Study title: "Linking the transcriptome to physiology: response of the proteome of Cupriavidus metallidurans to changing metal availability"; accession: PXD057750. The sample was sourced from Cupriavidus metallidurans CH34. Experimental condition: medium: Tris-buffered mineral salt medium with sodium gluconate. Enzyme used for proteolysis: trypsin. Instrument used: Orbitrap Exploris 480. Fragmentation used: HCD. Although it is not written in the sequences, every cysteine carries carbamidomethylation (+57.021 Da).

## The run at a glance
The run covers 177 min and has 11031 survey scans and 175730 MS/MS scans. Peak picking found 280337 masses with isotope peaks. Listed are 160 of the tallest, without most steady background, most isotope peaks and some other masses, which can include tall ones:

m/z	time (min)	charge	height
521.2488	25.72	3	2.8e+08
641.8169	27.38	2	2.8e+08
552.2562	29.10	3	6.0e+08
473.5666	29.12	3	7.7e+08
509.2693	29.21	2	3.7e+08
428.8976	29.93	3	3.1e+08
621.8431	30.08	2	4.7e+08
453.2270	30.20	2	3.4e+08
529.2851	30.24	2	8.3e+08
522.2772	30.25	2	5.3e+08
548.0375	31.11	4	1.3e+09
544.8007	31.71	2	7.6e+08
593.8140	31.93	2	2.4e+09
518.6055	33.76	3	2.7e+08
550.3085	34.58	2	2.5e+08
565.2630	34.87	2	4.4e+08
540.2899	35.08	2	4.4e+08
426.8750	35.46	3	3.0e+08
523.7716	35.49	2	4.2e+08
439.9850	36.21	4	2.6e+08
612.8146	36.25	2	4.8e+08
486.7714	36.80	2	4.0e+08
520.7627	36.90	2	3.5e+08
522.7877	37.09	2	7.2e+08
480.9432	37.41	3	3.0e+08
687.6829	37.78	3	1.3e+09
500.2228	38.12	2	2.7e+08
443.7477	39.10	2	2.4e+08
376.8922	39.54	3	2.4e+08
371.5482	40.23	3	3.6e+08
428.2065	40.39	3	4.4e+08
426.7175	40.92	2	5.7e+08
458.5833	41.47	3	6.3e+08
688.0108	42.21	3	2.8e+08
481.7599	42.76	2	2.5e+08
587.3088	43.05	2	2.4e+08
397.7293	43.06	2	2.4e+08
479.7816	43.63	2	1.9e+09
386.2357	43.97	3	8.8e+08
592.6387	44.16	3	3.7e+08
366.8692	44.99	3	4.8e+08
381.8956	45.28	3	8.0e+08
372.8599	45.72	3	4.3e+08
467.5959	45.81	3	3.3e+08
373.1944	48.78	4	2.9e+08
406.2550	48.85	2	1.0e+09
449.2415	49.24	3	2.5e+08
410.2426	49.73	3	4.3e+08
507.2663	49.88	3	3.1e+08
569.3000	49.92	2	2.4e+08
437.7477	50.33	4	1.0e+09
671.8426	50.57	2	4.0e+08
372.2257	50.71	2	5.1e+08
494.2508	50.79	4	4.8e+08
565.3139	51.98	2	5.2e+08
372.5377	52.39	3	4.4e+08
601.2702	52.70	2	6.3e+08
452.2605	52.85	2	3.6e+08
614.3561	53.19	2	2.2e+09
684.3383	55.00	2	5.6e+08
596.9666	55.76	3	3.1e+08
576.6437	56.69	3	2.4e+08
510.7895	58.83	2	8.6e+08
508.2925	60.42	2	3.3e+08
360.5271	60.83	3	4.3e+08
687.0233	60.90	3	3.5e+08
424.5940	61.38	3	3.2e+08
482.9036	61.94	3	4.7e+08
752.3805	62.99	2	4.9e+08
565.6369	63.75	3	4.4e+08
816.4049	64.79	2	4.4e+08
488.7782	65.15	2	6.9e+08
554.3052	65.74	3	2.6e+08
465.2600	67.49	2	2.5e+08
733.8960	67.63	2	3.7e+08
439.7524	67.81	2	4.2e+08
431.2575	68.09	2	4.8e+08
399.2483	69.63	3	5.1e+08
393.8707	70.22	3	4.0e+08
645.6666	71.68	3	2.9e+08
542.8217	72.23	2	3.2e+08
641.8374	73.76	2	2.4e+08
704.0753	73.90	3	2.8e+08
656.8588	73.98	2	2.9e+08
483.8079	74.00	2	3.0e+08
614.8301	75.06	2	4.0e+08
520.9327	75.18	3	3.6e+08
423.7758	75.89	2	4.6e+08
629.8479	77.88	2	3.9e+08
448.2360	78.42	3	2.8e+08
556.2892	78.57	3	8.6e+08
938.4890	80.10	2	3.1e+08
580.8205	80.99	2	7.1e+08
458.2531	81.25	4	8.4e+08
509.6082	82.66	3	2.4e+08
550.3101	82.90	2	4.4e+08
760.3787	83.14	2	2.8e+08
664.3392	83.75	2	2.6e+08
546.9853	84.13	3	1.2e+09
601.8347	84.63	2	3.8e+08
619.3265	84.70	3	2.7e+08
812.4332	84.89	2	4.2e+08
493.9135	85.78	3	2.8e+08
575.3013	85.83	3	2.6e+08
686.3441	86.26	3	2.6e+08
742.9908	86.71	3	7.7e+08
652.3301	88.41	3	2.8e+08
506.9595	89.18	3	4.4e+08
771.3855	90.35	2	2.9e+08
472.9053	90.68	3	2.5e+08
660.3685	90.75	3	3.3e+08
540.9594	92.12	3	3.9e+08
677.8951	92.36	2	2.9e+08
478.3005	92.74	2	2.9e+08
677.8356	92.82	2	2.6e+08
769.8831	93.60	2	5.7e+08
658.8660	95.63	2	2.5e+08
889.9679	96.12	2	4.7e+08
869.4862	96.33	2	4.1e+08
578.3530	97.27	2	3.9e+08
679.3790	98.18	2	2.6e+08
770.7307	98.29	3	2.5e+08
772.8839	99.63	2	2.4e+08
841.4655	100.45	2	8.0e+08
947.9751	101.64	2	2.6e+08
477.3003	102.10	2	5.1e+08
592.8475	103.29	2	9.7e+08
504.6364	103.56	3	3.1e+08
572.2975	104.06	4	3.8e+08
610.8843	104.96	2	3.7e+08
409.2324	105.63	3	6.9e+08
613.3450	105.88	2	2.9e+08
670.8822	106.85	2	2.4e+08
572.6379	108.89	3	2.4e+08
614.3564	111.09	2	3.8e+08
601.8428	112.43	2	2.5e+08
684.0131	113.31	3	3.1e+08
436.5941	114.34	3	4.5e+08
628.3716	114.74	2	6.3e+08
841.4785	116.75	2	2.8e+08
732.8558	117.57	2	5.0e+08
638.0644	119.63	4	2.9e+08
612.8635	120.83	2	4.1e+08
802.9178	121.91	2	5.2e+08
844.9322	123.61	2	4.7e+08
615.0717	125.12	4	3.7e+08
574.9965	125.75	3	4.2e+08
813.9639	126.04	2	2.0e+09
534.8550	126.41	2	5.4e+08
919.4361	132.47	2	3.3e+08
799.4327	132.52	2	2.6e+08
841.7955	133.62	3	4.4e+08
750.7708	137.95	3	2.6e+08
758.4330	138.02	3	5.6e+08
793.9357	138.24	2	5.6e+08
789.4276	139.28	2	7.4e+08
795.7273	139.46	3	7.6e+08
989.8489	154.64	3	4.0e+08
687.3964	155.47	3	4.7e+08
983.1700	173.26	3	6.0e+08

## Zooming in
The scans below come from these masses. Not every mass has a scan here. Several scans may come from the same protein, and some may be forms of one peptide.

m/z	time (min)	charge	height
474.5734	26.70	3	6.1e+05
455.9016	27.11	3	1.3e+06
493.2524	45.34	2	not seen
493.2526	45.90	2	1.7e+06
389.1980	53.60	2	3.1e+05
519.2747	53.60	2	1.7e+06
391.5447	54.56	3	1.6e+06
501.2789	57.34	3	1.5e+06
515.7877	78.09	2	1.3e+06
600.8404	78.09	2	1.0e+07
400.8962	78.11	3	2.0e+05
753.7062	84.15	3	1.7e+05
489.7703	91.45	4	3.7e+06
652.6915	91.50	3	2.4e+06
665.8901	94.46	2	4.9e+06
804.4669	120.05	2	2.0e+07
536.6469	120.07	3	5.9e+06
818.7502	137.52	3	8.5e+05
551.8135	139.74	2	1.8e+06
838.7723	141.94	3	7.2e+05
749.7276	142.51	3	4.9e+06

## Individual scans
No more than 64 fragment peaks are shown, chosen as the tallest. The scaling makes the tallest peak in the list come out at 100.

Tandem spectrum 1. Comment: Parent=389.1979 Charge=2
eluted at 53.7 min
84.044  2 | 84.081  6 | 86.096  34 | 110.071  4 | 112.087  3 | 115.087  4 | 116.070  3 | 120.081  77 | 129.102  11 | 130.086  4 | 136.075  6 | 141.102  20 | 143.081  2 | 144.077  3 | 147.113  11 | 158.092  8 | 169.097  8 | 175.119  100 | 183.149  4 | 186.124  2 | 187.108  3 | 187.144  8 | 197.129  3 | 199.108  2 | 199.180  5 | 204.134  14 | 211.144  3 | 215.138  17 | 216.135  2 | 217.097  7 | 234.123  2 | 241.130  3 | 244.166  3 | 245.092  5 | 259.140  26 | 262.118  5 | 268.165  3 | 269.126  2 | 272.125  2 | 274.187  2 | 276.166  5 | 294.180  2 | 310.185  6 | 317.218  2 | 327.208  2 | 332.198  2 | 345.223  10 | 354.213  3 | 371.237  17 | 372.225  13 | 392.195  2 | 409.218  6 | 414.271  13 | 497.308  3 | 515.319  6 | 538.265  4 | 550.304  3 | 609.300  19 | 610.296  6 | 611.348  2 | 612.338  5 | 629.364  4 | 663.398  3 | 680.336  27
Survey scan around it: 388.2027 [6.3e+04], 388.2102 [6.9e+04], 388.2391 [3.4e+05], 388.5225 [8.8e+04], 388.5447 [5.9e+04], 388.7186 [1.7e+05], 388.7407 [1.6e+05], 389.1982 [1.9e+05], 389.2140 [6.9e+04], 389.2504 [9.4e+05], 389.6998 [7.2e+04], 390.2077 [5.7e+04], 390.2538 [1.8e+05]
Identified fragments: 175.119 [y1 +R]; 409.218 [y3 +YA]; 538.265 [y4 +E]; 609.300 [y5 +A]; 680.336 [y6 +A]; 169.097 [b2 +PA]; 158.092 [y1-NH3]; 392.195 [y3-NH3]; 141.102 [a2]; 272.125 [internal-AAE]; 84.044 [Imm-E-H2O]; 112.087 [Imm-R-NH3]; 136.075 [Imm-Y]
Peptide candidates: {"PAAEYAR": "high"}
Protein: ABC transporter, periplasmic binding component involved in Fe3+ transport (Rmet_4840, Q1LDS4)

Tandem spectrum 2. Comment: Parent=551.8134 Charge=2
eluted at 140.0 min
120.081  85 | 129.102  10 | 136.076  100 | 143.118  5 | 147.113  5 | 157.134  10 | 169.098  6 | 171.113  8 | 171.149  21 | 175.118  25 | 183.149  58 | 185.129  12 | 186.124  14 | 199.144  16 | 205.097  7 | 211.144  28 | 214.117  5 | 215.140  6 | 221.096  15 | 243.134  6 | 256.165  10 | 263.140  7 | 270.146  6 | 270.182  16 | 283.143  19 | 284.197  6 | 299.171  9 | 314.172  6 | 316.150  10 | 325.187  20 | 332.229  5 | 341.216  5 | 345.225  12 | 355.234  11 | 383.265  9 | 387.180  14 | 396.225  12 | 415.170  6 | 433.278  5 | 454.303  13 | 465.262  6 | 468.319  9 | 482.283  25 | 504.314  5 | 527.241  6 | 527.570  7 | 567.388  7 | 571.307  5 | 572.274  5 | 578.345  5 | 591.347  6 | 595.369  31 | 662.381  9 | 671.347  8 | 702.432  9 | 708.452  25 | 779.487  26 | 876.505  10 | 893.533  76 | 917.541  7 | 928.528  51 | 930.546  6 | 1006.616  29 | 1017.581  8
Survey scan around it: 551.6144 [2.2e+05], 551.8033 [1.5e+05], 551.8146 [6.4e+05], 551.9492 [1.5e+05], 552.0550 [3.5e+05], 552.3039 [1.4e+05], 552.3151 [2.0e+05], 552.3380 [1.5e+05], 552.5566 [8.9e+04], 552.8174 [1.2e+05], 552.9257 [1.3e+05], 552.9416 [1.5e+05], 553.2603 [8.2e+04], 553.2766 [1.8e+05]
Identified fragments: 221.096 [y2 +MA]; 199.144 [b2 +VV]; 270.182 [b3 +A]; 383.265 [b4 +L]; 454.303 [b5 +A]; 567.388 [b6 +L]; 171.149 [a2]
Peptide candidates: {"VVALALSDLMA": "fairly high"}
Protein: Acetylornithine deacetylase/succinyl-diaminopimelate desuccinylase related protein (Rmet_3442, Q1LHR2)

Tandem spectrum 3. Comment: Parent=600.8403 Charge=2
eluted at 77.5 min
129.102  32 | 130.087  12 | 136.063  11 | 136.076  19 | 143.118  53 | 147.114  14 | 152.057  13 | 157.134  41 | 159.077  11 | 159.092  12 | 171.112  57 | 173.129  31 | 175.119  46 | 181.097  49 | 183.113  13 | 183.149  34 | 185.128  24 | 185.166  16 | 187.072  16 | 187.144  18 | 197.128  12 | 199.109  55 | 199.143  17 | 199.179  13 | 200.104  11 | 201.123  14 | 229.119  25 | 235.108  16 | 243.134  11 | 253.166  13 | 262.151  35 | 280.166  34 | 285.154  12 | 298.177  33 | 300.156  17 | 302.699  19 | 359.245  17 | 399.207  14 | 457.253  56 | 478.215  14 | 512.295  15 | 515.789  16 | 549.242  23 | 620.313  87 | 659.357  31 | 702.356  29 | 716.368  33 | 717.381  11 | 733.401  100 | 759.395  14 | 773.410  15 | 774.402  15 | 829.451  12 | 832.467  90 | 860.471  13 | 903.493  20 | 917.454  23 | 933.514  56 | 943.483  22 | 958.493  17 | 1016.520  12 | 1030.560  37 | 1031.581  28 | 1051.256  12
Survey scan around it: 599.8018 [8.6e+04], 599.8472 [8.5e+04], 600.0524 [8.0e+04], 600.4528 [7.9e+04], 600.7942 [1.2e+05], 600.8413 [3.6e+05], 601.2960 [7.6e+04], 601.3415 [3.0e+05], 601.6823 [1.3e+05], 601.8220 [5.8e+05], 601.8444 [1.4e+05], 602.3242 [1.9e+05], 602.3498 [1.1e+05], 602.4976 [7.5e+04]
Identified fragments: 175.119 [y1 +R]; 457.253 [y5]; 620.313 [y6 +Y]; 733.401 [y7 +L]; 832.467 [y8 +V]; 933.514 [y9 +T]; 1030.560 [y10 +P]; 515.789 [y10++]; 171.112 [b2 +GI]; 716.368 [y7-NH3]; 143.118 [a2]; 280.166 [internal-PTV-H2O]; 298.177 [internal-PTV]; 136.076 [Imm-Y]
Peptide candidates: {"GIPTVLYGAGPR": "high"}
Protein: Acetylornithine deacetylase/succinyl-diaminopimelate desuccinylase related protein (Rmet_3442, Q1LHR2)

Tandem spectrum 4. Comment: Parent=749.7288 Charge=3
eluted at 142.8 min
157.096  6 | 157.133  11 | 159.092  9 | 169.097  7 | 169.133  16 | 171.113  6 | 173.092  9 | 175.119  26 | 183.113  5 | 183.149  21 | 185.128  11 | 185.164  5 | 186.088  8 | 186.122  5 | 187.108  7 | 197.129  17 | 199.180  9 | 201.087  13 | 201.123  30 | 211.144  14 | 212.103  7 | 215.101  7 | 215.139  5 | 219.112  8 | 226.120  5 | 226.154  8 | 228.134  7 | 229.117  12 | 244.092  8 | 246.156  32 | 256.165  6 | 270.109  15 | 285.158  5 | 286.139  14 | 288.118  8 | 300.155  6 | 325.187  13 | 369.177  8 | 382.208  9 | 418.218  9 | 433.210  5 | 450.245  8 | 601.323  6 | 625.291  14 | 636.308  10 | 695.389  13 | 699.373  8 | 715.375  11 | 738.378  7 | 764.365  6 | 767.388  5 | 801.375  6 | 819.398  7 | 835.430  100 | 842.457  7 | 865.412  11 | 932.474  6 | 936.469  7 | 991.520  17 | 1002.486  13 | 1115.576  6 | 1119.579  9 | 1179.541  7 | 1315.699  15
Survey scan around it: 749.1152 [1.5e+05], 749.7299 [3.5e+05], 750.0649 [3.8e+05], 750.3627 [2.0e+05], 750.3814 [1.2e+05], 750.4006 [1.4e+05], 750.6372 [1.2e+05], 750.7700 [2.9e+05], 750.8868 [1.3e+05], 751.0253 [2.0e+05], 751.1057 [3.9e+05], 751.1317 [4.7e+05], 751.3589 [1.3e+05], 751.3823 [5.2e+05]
Identified fragments: 175.119 [y1 +R]; 246.156 [y2 +A]; 625.291 [y5 +YTD]; 738.378 [y6 +L]; 835.430 [y7 +P]; 418.218 [y7++]; 991.520 [y9 +GV]; 1119.579 [y10 +Q]; 1315.699 [y12 +PV]; 201.087 [b2 +AE]; 288.118 [b3 +S]; 932.474 [b9]; 270.109 [b3-H2O]; 369.177 [b4-H2O]; 801.375 [b8-H2O]; 173.092 [a2]; 157.096 [internal-GV]; 169.097 [internal-SV-H2O]; 169.133 [internal-PV-CO]; 183.149 [internal-IP-CO]; 186.088 [internal-QG]; 187.108 [internal-SV]; 197.129 [internal-PV]; 201.123 [internal-VE-CO]; 211.144 [internal-IP]; 228.134 [internal-VQ]; 229.117 [internal-VE]; 286.139 [internal-GVE]; 325.187 [internal-PVQ]; 382.208 [internal-PVQG]; 433.210 [internal-FGVE]
Peptide candidates: {"AESVFGVEIPVQGVPLYTDAR": "high"}
Protein: Acetylornithine deacetylase/succinyl-diaminopimelate desuccinylase related protein (Rmet_3442, Q1LHR2)

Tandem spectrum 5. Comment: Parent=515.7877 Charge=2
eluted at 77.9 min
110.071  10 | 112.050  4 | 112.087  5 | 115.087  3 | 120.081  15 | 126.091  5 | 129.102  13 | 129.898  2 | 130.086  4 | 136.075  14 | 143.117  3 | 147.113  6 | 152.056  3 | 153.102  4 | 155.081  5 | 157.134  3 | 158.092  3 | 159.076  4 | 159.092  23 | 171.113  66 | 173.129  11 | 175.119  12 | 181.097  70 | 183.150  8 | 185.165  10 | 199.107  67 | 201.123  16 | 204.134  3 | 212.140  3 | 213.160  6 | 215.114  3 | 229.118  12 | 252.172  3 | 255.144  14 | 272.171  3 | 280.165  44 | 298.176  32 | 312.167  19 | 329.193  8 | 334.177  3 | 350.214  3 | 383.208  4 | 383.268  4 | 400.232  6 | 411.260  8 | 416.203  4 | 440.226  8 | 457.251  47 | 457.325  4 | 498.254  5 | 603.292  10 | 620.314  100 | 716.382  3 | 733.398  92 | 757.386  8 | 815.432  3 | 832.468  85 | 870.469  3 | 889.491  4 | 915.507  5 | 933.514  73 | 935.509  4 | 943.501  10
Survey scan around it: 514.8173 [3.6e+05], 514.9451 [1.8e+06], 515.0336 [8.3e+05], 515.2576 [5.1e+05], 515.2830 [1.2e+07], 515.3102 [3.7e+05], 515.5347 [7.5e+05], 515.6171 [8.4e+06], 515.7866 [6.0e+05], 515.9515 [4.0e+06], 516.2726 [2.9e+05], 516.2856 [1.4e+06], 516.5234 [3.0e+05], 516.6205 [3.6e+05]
Against scan 3, the neutral mass is about 170.11 Da lighter. The two peak together, so the shorter may have broken off the longer in the ion source. Shared peaks include that scan's y1, y5, y6, y7, y8 and y9.
Identified fragments: 175.119 [y1 +R]; 272.171 [y2 +P]; 329.193 [y3 +G]; 400.232 [y4 +A]; 457.251 [y5 +G]; 620.314 [y6 +Y]; 733.398 [y7 +L]; 832.468 [y8 +V]; 933.514 [y9 +T]; 199.107 [b2 +PT]; 298.176 [b3 +V]; 411.260 [b4 +L]; 158.092 [y1-NH3]; 255.144 [y2-NH3]; 312.167 [y3-NH3]; 383.208 [y4-NH3]; 440.226 [y5-NH3]; 603.292 [y6-NH3]; 815.432 [y8-NH3]; 915.507 [y9-H2O]; 181.097 [b2-H2O]; 280.165 [b3-H2O]; 171.113 [a2]; 383.268 [a4]; 155.081 [internal-GP]; 173.129 [internal-TV-CO]; 185.165 [internal-VL-CO]; 201.123 [internal-TV]; 213.160 [internal-VL]; 334.177 [internal-LYG]; 112.087 [Imm-R-NH3]; 136.075 [Imm-Y]
Peptide candidates: {"PTVLYGAGPR": "high"}
Protein: Acetylornithine deacetylase/succinyl-diaminopimelate desuccinylase related protein (Rmet_3442, Q1LHR2)

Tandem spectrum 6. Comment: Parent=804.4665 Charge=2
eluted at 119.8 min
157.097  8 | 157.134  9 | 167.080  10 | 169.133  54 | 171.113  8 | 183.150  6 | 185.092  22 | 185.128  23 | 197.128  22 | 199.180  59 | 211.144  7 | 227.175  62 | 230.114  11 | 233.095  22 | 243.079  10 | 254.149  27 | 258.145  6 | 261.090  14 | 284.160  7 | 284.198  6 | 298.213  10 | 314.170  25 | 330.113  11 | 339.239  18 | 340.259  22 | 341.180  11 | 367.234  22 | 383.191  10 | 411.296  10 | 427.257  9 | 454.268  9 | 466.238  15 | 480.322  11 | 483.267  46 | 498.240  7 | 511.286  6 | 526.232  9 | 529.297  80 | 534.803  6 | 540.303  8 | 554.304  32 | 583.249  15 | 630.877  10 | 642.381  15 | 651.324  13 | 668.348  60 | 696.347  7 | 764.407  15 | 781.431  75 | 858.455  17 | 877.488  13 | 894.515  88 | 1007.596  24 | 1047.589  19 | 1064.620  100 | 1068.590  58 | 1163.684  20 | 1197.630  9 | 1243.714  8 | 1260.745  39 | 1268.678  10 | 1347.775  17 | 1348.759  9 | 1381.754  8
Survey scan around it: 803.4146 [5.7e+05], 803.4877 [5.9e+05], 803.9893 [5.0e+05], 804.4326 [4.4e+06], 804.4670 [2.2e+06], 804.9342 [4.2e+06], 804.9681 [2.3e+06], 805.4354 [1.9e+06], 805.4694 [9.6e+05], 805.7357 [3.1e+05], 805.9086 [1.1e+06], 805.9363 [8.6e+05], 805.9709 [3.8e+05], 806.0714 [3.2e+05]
Identified fragments: 529.297 [y5]; 642.381 [y6 +L]; 858.455 [y8 +SE]; 1068.590 [y10 +PL]; 534.803 [y10++]; 1197.630 [y11 +E]; 1268.678 [y12 +A]; 1381.754 [y13 +L]; 227.175 [b2 +II]; 340.259 [b3 +L]; 411.296 [b4 +A]; 258.145 [y2-H2O]; 511.286 [y5-H2O]; 199.180 [a2]; 254.149 [internal-PGV]; 298.213 [internal-ILA]; 314.170 [internal-LAE]; 367.234 [internal-LPGV]; 383.191 [internal-PGVE]; 427.257 [internal-ILAE]; 540.303 [internal-PLSEL]
Peptide candidates: {"IILAEPLSELPGVEK": "high"}
Protein: Acetylornithine deacetylase/succinyl-diaminopimelate desuccinylase related protein (Rmet_3442, Q1LHR2)

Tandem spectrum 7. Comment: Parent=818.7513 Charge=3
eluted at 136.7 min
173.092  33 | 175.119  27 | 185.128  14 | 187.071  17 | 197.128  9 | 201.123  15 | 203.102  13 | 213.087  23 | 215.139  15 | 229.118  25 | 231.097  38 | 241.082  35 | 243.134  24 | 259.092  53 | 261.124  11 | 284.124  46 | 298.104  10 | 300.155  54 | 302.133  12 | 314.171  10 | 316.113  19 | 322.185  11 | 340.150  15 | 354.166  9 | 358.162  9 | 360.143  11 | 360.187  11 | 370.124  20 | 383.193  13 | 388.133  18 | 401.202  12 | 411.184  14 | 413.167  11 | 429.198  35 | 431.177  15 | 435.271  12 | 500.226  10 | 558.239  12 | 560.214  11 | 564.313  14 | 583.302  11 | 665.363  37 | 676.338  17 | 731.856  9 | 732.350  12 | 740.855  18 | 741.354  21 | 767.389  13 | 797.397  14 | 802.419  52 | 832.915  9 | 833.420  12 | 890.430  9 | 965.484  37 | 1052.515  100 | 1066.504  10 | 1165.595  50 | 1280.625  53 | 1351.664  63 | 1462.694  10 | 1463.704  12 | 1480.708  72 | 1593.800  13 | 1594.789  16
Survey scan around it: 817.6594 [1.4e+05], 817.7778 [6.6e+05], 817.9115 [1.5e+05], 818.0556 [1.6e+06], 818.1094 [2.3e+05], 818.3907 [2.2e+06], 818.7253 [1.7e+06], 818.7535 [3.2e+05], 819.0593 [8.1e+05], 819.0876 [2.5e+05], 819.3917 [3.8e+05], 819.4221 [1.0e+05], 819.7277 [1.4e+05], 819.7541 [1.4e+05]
Identified fragments: 175.119 [y1 +R]; 1066.504 [y10]; 187.071 [b2 +EG]; 401.202 [b4 +TL]; 383.193 [b4-H2O]
Peptide candidates: {"EGTLVVPYVMSLVNNAPHATEGR": "low"}
Protein: ABC transporter, periplasmic binding component involved in Fe3+ transport (Rmet_4840, Q1LDS4), if the peptide is right
Probably mixed in: ATEEELDAIEADISYHTELFR [z=3] - 173.092 [b2]; 302.133 [b3]; 322.185 [y2]; 431.177 [b4]; 435.271 [y3]; 564.313 [y4]; 665.363 [y5]; 802.419 [y6]; 965.484 [y7]; 1052.515 [y8]; 1165.595 [y9]; 1280.625 [y10]; 1351.664 [y11]; 1480.708 [y12]; 1593.800 [y13]

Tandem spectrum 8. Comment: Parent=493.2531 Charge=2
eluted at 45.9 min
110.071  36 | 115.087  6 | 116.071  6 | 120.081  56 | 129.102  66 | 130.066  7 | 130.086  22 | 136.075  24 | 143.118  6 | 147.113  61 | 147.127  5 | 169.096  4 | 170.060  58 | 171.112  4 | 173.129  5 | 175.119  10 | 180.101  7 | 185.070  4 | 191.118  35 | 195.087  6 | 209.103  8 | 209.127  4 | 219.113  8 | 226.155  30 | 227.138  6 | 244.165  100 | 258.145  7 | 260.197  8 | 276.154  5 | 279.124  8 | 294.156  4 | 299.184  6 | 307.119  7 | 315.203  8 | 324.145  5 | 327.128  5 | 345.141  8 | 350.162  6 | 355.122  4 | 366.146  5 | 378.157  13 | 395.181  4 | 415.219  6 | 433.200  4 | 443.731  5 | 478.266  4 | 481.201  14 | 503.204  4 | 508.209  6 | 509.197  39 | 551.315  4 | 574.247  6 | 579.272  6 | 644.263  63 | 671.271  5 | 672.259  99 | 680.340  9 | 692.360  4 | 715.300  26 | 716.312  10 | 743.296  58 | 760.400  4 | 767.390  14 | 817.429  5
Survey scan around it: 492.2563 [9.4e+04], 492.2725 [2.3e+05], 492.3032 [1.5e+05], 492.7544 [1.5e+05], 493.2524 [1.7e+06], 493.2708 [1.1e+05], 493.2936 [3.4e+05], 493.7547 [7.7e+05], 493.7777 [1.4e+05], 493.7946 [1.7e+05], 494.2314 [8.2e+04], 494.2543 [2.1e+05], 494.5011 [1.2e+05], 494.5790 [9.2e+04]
Identified fragments: 147.113 [y1 +K]; 260.197 [y2 +L]; 551.315 [y4 +QY]; 767.390 [y6 +SE]; 219.113 [b2 +AF]; 129.102 [y1-H2O]; 130.086 [y1-NH3]; 191.118 [a2]; 327.128 [internal-SEQ-H2O]; 345.141 [internal-SEQ]; 120.081 [Imm-F]; 136.075 [Imm-Y]
Peptide candidates: {"AFSEQYLK": "fairly high"}
Protein: ABC transporter, periplasmic binding component involved in Fe3+ transport (Rmet_4840, Q1LDS4)

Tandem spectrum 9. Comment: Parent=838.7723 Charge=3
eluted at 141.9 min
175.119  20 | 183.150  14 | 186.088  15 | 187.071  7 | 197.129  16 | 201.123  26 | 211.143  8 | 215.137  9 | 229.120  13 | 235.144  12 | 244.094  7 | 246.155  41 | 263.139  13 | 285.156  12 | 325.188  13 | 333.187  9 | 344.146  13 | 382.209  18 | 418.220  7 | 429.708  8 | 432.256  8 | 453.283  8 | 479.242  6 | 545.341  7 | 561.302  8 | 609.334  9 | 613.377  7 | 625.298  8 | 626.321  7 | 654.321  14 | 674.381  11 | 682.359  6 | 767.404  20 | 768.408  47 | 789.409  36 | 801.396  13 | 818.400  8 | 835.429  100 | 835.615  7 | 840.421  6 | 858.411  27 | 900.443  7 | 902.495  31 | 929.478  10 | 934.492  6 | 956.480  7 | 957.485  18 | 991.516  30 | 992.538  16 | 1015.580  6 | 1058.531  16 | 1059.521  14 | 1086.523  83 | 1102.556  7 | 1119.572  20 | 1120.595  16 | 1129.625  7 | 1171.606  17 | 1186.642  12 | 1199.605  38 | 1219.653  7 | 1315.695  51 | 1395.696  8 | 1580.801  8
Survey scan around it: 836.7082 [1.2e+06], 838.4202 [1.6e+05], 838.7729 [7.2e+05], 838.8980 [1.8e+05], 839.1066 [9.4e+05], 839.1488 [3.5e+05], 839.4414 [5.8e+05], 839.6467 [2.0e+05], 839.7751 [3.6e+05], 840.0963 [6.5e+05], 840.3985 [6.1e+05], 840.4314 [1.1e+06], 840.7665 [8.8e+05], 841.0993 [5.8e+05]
Compared with scan 4, the neutral mass is about 267.13 Da heavier. Shared peaks include scan 4's y1, y2, y5, y7, y7++, y9, y10 and y12. Shifted by that mass: scan 4's b9 to 1199.605 (b11 here).
Identified fragments: 175.119 [y1 +R]; 246.155 [y2 +A]; 625.298 [y5 +YTD]; 835.429 [y7 +PL]; 418.220 [y7++]; 934.492 [y8 +V]; 991.516 [y9 +G]; 1119.572 [y10 +Q]; 1315.695 [y12 +PV]; 654.321 [b6]; 801.396 [b7 +F]; 858.411 [b8 +G]; 429.708 [b8++]; 957.485 [b9 +V]; 479.242 [b9++]; 1086.523 [b10 +E]; 1199.605 [b11 +I]; 1580.801 [b15]; 818.400 [y7-NH3]; 1102.556 [y10-NH3]; 626.321 [a6]; 929.478 [a9]; 1058.531 [a10]; 1171.606 [a11]; 183.150 [internal-IP-CO]; 186.088 [internal-QG]; 187.071 [internal-DA]; 197.129 [internal-PV]; 201.123 [internal-VE-CO]; 211.143 [internal-IP]; 229.120 [internal-VE]; 285.156 [internal-VQG]; 325.188 [internal-PVQ]; 382.209 [internal-PVQG]
Peptide candidates: {"[Gln->pyro-Glu]-QRAESVFGVEIPVQGVPLYTDAR": "high"}
Protein: Acetylornithine deacetylase/succinyl-diaminopimelate desuccinylase related protein (Rmet_3442, Q1LHR2)

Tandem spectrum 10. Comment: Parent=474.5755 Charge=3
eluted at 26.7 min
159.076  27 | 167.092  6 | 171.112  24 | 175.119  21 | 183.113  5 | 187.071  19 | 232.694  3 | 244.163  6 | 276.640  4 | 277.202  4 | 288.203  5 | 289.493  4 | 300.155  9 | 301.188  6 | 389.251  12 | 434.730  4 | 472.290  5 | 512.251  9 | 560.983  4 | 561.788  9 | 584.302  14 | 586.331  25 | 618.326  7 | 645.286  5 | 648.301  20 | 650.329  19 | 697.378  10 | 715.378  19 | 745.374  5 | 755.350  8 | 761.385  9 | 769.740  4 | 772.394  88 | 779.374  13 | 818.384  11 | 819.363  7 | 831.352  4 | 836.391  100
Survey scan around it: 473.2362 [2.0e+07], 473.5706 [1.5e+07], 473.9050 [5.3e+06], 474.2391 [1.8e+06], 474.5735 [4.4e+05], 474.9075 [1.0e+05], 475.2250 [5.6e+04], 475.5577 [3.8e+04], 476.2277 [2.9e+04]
Identified fragments: nothing assigned
Peptide candidates: no peptide assigned
Several fragments fit a peptide of similar m/z: IGENM[Oxidation]TIR [z=2] - 171.112 [b2]; 175.119 [y1]; 288.203 [y2]; 300.155 [b3]; 389.251 [y3]; 650.329 [y5]; 779.374 [y6]; 836.391 [y7]

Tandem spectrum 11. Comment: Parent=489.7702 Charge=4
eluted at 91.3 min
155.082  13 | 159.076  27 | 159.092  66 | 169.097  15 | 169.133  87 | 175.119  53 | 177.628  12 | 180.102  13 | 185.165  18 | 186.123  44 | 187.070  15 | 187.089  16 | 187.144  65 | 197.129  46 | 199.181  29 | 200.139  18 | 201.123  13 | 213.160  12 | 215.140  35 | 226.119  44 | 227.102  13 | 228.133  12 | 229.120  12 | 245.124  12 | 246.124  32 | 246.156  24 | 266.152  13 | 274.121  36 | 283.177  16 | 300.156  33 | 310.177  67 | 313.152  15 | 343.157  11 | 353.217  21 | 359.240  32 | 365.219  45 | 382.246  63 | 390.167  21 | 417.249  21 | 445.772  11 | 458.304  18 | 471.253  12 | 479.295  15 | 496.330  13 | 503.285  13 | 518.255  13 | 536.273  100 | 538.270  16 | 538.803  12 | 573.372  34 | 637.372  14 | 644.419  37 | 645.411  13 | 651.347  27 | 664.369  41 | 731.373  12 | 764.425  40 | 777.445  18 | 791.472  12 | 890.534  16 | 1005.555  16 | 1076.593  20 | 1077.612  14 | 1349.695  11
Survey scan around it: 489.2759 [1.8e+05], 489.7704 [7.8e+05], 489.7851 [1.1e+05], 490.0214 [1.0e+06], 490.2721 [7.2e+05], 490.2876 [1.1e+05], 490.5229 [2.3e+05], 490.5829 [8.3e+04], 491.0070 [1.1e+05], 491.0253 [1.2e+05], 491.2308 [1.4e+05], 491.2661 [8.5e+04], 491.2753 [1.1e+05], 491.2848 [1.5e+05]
Identified fragments: 310.177 [y2 +YK]; 536.273 [y4 +PE]; 664.369 [y5 +K]; 777.445 [y6 +L]; 890.534 [y7 +L]; 445.772 [y7++]; 1005.555 [y8 +D]; 503.285 [y8++]; 1076.593 [y9 +A]; 538.803 [y9++]; 1349.695 [y11 +SW]; 186.123 [b2 +GK]; 283.177 [b3 +P]; 382.246 [b4 +V]; 479.295 [b5 +P]; 518.255 [y4-H2O]; 169.097 [b2-NH3]; 266.152 [b3-NH3]; 365.219 [b4-NH3]; 300.156 [internal-ADL]; 313.152 [internal-PQS]; 390.167 [internal-PEY]; 159.092 [Imm-W]
Peptide candidates: {"GKPVPQSWADLLKPEYK": "high"}
Protein: ABC transporter, periplasmic binding component involved in Fe3+ transport (Rmet_4840, Q1LDS4)

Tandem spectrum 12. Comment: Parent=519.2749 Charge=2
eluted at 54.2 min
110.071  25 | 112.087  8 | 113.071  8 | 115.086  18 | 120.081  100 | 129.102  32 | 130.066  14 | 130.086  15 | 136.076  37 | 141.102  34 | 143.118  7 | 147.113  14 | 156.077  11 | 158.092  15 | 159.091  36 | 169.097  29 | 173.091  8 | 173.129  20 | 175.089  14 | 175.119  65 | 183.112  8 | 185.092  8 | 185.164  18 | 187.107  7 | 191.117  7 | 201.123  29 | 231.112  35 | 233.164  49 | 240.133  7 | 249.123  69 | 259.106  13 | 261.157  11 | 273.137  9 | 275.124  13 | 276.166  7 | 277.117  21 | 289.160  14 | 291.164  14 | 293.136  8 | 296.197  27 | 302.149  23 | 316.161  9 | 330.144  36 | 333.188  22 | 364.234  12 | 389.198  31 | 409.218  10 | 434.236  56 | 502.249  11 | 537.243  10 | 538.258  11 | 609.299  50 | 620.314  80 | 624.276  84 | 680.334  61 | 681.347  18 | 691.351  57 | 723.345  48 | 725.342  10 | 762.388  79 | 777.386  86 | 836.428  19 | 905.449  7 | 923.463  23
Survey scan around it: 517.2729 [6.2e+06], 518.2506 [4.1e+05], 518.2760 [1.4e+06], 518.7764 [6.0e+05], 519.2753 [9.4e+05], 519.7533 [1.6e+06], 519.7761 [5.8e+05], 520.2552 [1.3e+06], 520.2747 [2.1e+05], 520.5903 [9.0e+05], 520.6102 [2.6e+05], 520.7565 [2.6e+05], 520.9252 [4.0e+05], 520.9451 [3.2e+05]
Against scan 1, this peptide measures about 260.15 Da heavier. The two peak together, so the shorter may have broken off the longer in the ion source. Recurring here: that scan's y1, y3, y4, y5 and y6.
Identified fragments: 175.119 [y1 +R]; 409.218 [y3 +YA]; 538.258 [y4 +E]; 609.299 [y5 +A]; 680.334 [y6 +A]; 777.386 [y7 +P]; 389.198 [y7++]; 261.157 [b2 +FL]; 158.092 [y1-NH3]; 233.164 [a2]; 240.133 [internal-PAA]; 112.087 [Imm-R-NH3]; 120.081 [Imm-F]; 136.076 [Imm-Y]
Peptide candidates: {"FLPAAEYAR": "high"}
Protein: ABC transporter, periplasmic binding component involved in Fe3+ transport (Rmet_4840, Q1LDS4)
Probably mixed in: EFAAWTGTR [z=2] - 276.166 [y2]; 277.117 [b2]; 333.188 [y3]; 434.236 [y4]; 620.314 [y5]; 691.351 [y6]; 762.388 [y7]

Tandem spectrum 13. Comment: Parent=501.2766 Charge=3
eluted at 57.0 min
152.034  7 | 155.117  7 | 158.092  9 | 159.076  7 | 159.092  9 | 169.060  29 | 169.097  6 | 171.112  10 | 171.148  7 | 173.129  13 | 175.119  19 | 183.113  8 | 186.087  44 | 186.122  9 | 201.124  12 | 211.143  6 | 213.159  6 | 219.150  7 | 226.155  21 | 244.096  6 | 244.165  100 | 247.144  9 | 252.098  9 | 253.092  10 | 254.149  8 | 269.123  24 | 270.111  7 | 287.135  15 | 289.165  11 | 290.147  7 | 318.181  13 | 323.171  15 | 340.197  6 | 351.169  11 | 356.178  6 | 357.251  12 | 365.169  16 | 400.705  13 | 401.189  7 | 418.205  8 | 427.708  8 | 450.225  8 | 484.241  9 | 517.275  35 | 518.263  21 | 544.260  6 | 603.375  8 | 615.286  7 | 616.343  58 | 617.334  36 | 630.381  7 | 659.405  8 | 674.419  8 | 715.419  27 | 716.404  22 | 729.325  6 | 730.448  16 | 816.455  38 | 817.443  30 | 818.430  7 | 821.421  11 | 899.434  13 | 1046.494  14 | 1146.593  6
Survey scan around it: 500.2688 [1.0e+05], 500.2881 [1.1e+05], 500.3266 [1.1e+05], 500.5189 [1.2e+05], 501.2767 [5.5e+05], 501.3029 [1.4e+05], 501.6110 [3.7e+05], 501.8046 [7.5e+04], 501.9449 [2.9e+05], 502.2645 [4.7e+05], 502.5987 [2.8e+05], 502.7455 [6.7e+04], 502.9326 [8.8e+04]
Identified fragments: 244.165 [y2 +PK]; 357.251 [y3 +I]; 603.375 [y5 +FV]; 674.419 [y6 +A]; 544.260 [b4]; 615.286 [b5 +A]; 729.325 [b6 +N]; 365.169 [b6++]; 899.434 [b8 +VA]; 450.225 [b8++]; 1046.494 [b9 +F]; 226.155 [y2-H2O]; 318.181 [internal-VAF]
Peptide candidates: {"YKDHANVAFVIPK": "high"}
Protein: ABC transporter, periplasmic binding component involved in Fe3+ transport (Rmet_4840, Q1LDS4)

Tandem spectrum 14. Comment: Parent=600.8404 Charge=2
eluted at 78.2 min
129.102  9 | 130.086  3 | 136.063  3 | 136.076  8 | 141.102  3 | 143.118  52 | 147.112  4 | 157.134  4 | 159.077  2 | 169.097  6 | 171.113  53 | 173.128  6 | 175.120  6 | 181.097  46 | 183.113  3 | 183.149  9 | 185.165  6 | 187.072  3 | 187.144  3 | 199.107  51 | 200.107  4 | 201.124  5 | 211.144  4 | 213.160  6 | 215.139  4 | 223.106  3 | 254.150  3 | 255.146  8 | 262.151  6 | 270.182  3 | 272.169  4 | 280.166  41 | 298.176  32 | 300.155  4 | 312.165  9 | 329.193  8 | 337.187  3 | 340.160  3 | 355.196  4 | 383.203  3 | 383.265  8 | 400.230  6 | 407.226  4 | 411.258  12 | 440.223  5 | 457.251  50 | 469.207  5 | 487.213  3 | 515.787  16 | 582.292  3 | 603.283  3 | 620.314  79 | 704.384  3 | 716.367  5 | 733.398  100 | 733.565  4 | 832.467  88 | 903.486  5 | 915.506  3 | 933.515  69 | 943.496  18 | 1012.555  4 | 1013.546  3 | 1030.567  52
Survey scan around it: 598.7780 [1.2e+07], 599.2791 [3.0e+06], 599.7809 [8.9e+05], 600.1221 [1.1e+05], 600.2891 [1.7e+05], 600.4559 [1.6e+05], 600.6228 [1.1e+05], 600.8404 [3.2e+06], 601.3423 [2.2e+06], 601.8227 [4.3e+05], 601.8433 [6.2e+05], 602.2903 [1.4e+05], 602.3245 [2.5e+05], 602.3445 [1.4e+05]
The same precursor as scan 3. Recurring here: scan 3's y1, y5, y6, y7, y8, y9, y10 and y10++.
Identified fragments: 175.120 [y1 +R]; 272.169 [y2 +P]; 329.193 [y3 +G]; 400.230 [y4 +A]; 457.251 [y5 +G]; 620.314 [y6 +Y]; 733.398 [y7 +L]; 832.467 [y8 +V]; 933.515 [y9 +T]; 1030.567 [y10 +P]; 515.787 [y10++]; 171.113 [b2 +GI]; 255.146 [y2-NH3]; 312.165 [y3-NH3]; 383.203 [y4-NH3]; 440.223 [y5-NH3]; 603.283 [y6-NH3]; 716.367 [y7-NH3]; 915.506 [y9-H2O]; 1012.555 [y10-H2O]; 1013.546 [y10-NH3]; 143.118 [a2]; 173.128 [internal-TV-CO]; 181.097 [internal-PT-H2O]; 183.113 [internal-TV-H2O]; 183.149 [internal-IP-CO]; 185.165 [internal-VL-CO]; 199.107 [internal-PT]; 201.124 [internal-TV]; 211.144 [internal-IP]; 213.160 [internal-VL]; 280.166 [internal-PTV-H2O]; 298.176 [internal-PTV]; 411.258 [internal-IPTV]; 136.076 [Imm-Y]
Peptide candidates: {"GIPTVLYGAGPR": "high"}
Protein: Acetylornithine deacetylase/succinyl-diaminopimelate desuccinylase related protein (Rmet_3442, Q1LHR2)

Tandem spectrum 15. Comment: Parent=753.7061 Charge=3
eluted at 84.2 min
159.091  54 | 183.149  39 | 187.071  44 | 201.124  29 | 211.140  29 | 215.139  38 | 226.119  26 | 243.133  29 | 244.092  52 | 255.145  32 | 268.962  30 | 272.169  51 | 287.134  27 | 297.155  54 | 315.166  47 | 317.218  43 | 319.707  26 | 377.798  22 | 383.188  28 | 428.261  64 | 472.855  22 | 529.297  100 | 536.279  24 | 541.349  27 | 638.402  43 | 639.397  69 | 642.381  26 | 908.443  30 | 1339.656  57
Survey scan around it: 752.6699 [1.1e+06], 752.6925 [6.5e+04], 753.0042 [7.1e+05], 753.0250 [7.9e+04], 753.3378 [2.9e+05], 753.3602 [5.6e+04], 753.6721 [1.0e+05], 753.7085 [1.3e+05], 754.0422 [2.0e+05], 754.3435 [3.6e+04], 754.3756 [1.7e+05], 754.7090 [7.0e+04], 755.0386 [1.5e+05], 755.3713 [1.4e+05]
Identified fragments: 317.218 [y3 +GLK]; 529.297 [y5 +PD]; 642.381 [y6 +I]; 1339.656 [y12]; 187.071 [b2 +AD]; 244.092 [b3 +G]; 287.134 [internal-TQG]; 159.091 [Imm-W]
Peptide candidates: {"ADGVTQGYKPANWNDIPDGLK": "fairly high"}
Protein: ABC transporter, periplasmic binding component involved in Fe3+ transport (Rmet_4840, Q1LDS4)

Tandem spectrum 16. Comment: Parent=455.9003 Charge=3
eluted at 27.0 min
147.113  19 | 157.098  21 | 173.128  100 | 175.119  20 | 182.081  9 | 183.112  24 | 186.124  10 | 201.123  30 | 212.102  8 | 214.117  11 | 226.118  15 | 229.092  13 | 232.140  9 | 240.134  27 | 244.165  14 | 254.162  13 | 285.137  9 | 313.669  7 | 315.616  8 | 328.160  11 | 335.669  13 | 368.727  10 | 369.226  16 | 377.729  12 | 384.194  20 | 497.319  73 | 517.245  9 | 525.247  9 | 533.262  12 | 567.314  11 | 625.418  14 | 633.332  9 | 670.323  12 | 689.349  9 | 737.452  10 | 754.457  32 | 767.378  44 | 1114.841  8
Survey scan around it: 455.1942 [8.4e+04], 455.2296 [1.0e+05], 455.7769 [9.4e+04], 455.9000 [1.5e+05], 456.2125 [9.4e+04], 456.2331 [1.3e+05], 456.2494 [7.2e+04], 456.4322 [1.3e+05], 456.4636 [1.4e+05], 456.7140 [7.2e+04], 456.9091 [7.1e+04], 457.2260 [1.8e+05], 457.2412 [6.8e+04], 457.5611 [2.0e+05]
Identified fragments: 175.119 [y1 +R]; 232.140 [y2 +G]; 533.262 [y5 +ATE]; 670.323 [y6 +H]; 335.669 [y6++]; 767.378 [y7 +P]; 384.194 [y7++]; 201.123 [b2 +SL]; 525.247 [y10-NH3++]; 183.112 [b2-H2O]; 173.128 [a2]; 186.124 [internal-VN-CO]; 214.117 [internal-VN]; 229.092 [internal-NN]; 328.160 [internal-VNN]
Peptide candidates: {"SLVNNAPHATEGR": "high"}
Protein: ABC transporter, periplasmic binding component involved in Fe3+ transport (Rmet_4840, Q1LDS4)

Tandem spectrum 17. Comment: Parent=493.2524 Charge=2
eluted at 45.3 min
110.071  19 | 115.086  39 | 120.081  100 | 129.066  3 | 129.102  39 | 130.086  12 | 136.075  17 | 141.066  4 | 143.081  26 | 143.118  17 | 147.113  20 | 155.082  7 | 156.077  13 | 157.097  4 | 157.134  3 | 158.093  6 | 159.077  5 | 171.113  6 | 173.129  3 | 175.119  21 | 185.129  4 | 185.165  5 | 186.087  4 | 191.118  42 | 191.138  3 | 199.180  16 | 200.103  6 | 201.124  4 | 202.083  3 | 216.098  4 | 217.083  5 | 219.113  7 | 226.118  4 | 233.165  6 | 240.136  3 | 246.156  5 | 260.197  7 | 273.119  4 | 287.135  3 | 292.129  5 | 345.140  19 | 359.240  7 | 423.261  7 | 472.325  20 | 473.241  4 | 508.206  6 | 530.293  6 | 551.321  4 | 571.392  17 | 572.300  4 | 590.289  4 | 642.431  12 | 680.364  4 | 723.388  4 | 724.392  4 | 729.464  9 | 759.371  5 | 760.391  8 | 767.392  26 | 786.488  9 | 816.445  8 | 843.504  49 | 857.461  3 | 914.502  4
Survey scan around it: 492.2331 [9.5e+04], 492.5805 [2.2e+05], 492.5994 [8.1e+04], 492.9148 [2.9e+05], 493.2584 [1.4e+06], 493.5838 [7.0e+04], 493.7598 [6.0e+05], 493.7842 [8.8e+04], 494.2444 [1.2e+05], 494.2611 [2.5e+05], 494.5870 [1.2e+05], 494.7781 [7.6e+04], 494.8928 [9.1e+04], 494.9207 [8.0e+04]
The same precursor as scan 8. The peaks in common include that scan's b2, y1, y2, y4 and y6.
Identified fragments: 147.113 [y1 +K]; 260.197 [y2 +L]; 423.261 [y3 +Y]; 551.321 [y4 +Q]; 680.364 [y5 +E]; 767.392 [y6 +S]; 219.113 [b2 +AF]; 129.102 [y1-H2O]; 130.086 [y1-NH3]; 191.118 [a2]; 345.140 [internal-SEQ]; 508.206 [internal-SEQY]; 120.081 [Imm-F]; 136.075 [Imm-Y]
Peptide candidates: {"AFSEQYLK": "high"}
Protein: ABC transporter, periplasmic binding component involved in Fe3+ transport (Rmet_4840, Q1LDS4)
Probably mixed in: AAGGSAVLLAR [z=2] - 143.081 [b2]; 175.119 [y1]; 200.103 [b3]; 246.156 [y2]; 359.240 [y3]; 472.325 [y4]; 571.392 [y5]; 642.431 [y6]; 729.464 [y7]; 786.488 [y8]; 843.504 [y9]

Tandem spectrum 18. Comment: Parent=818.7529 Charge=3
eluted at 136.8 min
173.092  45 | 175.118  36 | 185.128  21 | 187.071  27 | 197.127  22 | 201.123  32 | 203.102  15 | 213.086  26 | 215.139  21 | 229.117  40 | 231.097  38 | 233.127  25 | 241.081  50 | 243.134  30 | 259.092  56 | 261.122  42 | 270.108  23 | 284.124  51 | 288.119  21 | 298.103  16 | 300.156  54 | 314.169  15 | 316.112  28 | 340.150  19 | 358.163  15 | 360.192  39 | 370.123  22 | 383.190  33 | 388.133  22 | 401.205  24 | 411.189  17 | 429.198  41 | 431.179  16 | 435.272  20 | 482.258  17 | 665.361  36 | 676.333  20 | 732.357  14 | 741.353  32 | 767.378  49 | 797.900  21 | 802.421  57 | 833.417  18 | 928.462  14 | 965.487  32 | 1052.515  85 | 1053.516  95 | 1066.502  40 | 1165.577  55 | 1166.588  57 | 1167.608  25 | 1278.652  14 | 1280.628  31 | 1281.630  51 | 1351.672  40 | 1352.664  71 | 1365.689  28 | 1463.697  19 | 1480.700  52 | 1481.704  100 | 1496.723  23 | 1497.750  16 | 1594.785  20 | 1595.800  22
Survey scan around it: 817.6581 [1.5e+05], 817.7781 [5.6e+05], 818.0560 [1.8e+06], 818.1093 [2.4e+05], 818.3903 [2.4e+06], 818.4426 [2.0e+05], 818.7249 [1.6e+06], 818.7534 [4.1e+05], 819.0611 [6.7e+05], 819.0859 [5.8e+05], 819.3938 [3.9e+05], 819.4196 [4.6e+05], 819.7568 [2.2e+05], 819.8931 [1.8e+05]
Against scan 16, this peptide measures about 1088.56 Da heavier. Recurring here: scan 16's y1 and y7. Shifted by that mass, divided by the ion's charge: scan 16's y7++ to 928.462 (y17++ here).
Identified fragments: 175.118 [y1 +R]; 767.378 [y7]; 1066.502 [y10 +NNA]; 1165.577 [y11 +V]; 1278.652 [y12 +L]; 1365.689 [y13 +S]; 1496.723 [y14 +M]; 1595.800 [y15 +V]; 928.462 [y17++ +PY]; 187.071 [b2 +EG]; 288.119 [b3 +T]; 401.205 [b4 +L]; 270.108 [b3-H2O]; 383.190 [b4-H2O]; 482.258 [b5-H2O]; 1166.588 [y11 13C]
Peptide candidates: {"EGTLVVPYVMSLVNNAPHATEGR": "high"}
Protein: ABC transporter, periplasmic binding component involved in Fe3+ transport (Rmet_4840, Q1LDS4)
Probably mixed in: ATEEELDAIEADISYHTELFR [z=3] - 173.092 [b2]; 431.179 [b4]; 435.272 [y3]; 665.361 [y5]; 802.421 [y6]; 965.487 [y7]; 1052.515 [y8]; 1280.628 [y10]; 1351.672 [y11]; 1480.700 [y12]

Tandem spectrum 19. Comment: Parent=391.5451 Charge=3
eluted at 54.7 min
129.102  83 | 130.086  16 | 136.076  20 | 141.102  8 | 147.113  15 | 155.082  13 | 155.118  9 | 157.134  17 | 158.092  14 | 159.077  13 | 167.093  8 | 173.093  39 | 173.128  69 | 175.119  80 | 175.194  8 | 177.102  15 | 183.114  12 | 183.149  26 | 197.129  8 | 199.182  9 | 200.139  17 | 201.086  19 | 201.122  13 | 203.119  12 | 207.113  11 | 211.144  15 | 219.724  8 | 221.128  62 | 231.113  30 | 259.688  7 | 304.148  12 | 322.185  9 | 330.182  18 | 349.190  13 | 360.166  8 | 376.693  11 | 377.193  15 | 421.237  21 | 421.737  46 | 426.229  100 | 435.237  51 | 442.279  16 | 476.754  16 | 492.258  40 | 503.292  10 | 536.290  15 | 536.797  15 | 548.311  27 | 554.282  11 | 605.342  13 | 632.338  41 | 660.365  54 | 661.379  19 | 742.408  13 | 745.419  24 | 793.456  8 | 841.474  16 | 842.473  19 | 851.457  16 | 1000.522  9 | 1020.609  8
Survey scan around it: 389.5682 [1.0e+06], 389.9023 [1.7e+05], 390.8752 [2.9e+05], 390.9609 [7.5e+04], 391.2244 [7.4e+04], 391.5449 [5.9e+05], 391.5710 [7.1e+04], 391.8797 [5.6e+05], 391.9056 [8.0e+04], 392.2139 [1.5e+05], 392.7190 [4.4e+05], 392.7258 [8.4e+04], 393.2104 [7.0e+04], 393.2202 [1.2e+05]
Identified fragments: nothing assigned
Peptide candidates: not identified

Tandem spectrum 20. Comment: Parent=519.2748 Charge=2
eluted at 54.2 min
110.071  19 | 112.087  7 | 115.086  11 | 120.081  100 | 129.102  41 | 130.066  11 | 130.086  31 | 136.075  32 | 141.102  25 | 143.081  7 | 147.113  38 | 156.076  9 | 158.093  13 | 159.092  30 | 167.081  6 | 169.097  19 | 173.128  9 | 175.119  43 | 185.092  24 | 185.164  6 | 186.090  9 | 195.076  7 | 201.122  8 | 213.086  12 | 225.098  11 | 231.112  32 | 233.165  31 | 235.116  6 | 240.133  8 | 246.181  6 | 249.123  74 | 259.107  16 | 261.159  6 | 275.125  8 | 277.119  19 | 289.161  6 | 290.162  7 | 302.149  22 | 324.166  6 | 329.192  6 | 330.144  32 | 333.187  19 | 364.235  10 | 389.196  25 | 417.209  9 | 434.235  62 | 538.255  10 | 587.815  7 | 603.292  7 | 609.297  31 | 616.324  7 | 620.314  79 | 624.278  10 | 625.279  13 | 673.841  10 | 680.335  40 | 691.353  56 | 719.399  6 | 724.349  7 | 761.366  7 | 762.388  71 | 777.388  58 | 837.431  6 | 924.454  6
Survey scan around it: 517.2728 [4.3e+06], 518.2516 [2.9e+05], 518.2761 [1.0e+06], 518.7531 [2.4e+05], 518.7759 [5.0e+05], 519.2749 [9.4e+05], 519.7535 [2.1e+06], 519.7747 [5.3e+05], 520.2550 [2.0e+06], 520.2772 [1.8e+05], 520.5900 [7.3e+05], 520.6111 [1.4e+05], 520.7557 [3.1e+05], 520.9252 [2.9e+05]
Same precursor as scan 12 and at about the same time. Shared peaks include that scan's b2, y1, y4, y5, y6, y7 and y7++.
Identified fragments: 175.119 [y1 +R]; 538.255 [y4 +EYA]; 609.297 [y5 +A]; 680.335 [y6 +A]; 777.388 [y7 +P]; 389.196 [y7++]; 261.159 [b2 +FL]; 158.093 [y1-NH3]; 233.165 [a2]; 240.133 [internal-PAA]; 112.087 [Imm-R-NH3]; 120.081 [Imm-F]; 136.075 [Imm-Y]
Peptide candidates: {"FLPAAEYAR": "high"}
Protein: ABC transporter, periplasmic binding component involved in Fe3+ transport (Rmet_4840, Q1LDS4)
Probably mixed in: EFAAWTGTR [z=2] - 277.119 [b2]; 333.187 [y3]; 434.235 [y4]; 620.314 [y5]; 691.353 [y6]; 762.388 [y7]

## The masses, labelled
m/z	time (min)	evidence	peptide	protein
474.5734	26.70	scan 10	unlabelled	-
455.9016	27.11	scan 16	SLVNNAPHATEGR	ABC transporter, periplasmic binding component involved in Fe3+ transport (Q1LDS4)
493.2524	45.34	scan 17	AFSEQYLK	ABC transporter, periplasmic binding component involved in Fe3+ transport (Q1LDS4)
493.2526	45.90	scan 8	AFSEQYLK	ABC transporter, periplasmic binding component involved in Fe3+ transport (Q1LDS4)
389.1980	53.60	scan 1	PAAEYAR	ABC transporter, periplasmic binding component involved in Fe3+ transport (Q1LDS4)
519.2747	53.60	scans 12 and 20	FLPAAEYAR	ABC transporter, periplasmic binding component involved in Fe3+ transport (Q1LDS4)
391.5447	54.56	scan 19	unlabelled	-
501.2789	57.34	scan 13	YKDHANVAFVIPK	ABC transporter, periplasmic binding component involved in Fe3+ transport (Q1LDS4)
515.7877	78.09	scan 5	PTVLYGAGPR	Acetylornithine deacetylase/succinyl-diaminopimelate desuccinylase related protein (Q1LHR2)
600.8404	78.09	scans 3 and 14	GIPTVLYGAGPR	Acetylornithine deacetylase/succinyl-diaminopimelate desuccinylase related protein (Q1LHR2)
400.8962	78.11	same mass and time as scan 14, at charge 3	GIPTVLYGAGPR	Acetylornithine deacetylase/succinyl-diaminopimelate desuccinylase related protein (Q1LHR2)
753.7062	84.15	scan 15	ADGVTQGYKPANWNDIPDGLK	ABC transporter, periplasmic binding component involved in Fe3+ transport (Q1LDS4)
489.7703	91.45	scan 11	GKPVPQSWADLLKPEYK	ABC transporter, periplasmic binding component involved in Fe3+ transport (Q1LDS4)
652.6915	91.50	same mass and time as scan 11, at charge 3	GKPVPQSWADLLKPEYK	ABC transporter, periplasmic binding component involved in Fe3+ transport (Q1LDS4)
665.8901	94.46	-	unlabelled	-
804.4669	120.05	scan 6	IILAEPLSELPGVEK	Acetylornithine deacetylase/succinyl-diaminopimelate desuccinylase related protein (Q1LHR2)
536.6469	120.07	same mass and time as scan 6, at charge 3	IILAEPLSELPGVEK	Acetylornithine deacetylase/succinyl-diaminopimelate desuccinylase related protein (Q1LHR2)
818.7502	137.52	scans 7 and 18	EGTLVVPYVMSLVNNAPHATEGR	ABC transporter, periplasmic binding component involved in Fe3+ transport (Q1LDS4)
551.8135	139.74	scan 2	VVALALSDLMA	Acetylornithine deacetylase/succinyl-diaminopimelate desuccinylase related protein (Q1LHR2)
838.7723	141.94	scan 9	[Gln->pyro-Glu]-QRAESVFGVEIPVQGVPLYTDAR	Acetylornithine deacetylase/succinyl-diaminopimelate desuccinylase related protein (Q1LHR2)
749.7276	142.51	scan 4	AESVFGVEIPVQGVPLYTDAR	Acetylornithine deacetylase/succinyl-diaminopimelate desuccinylase related protein (Q1LHR2)

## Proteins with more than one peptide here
- Scans 1, 8, 11, 12, 13, 15, 16, 17, 18 and 20: 8 peptides of ABC transporter, periplasmic binding component involved in Fe3+ transport (Rmet_4840, Q1LDS4). These scans cover residues 97-117, 142-158, 236-271, 307-315 and 330-337 of its 340 residues. Scan 7 may belong here too.
- Scans 2, 3, 4, 5, 6, 9 and 14: 6 peptides of Acetylornithine deacetylase/succinyl-diaminopimelate desuccinylase related protein (Rmet_3442, Q1LHR2). These scans cover residues 327-341, 348-370, 376-387 and 412-422 of its 422 residues.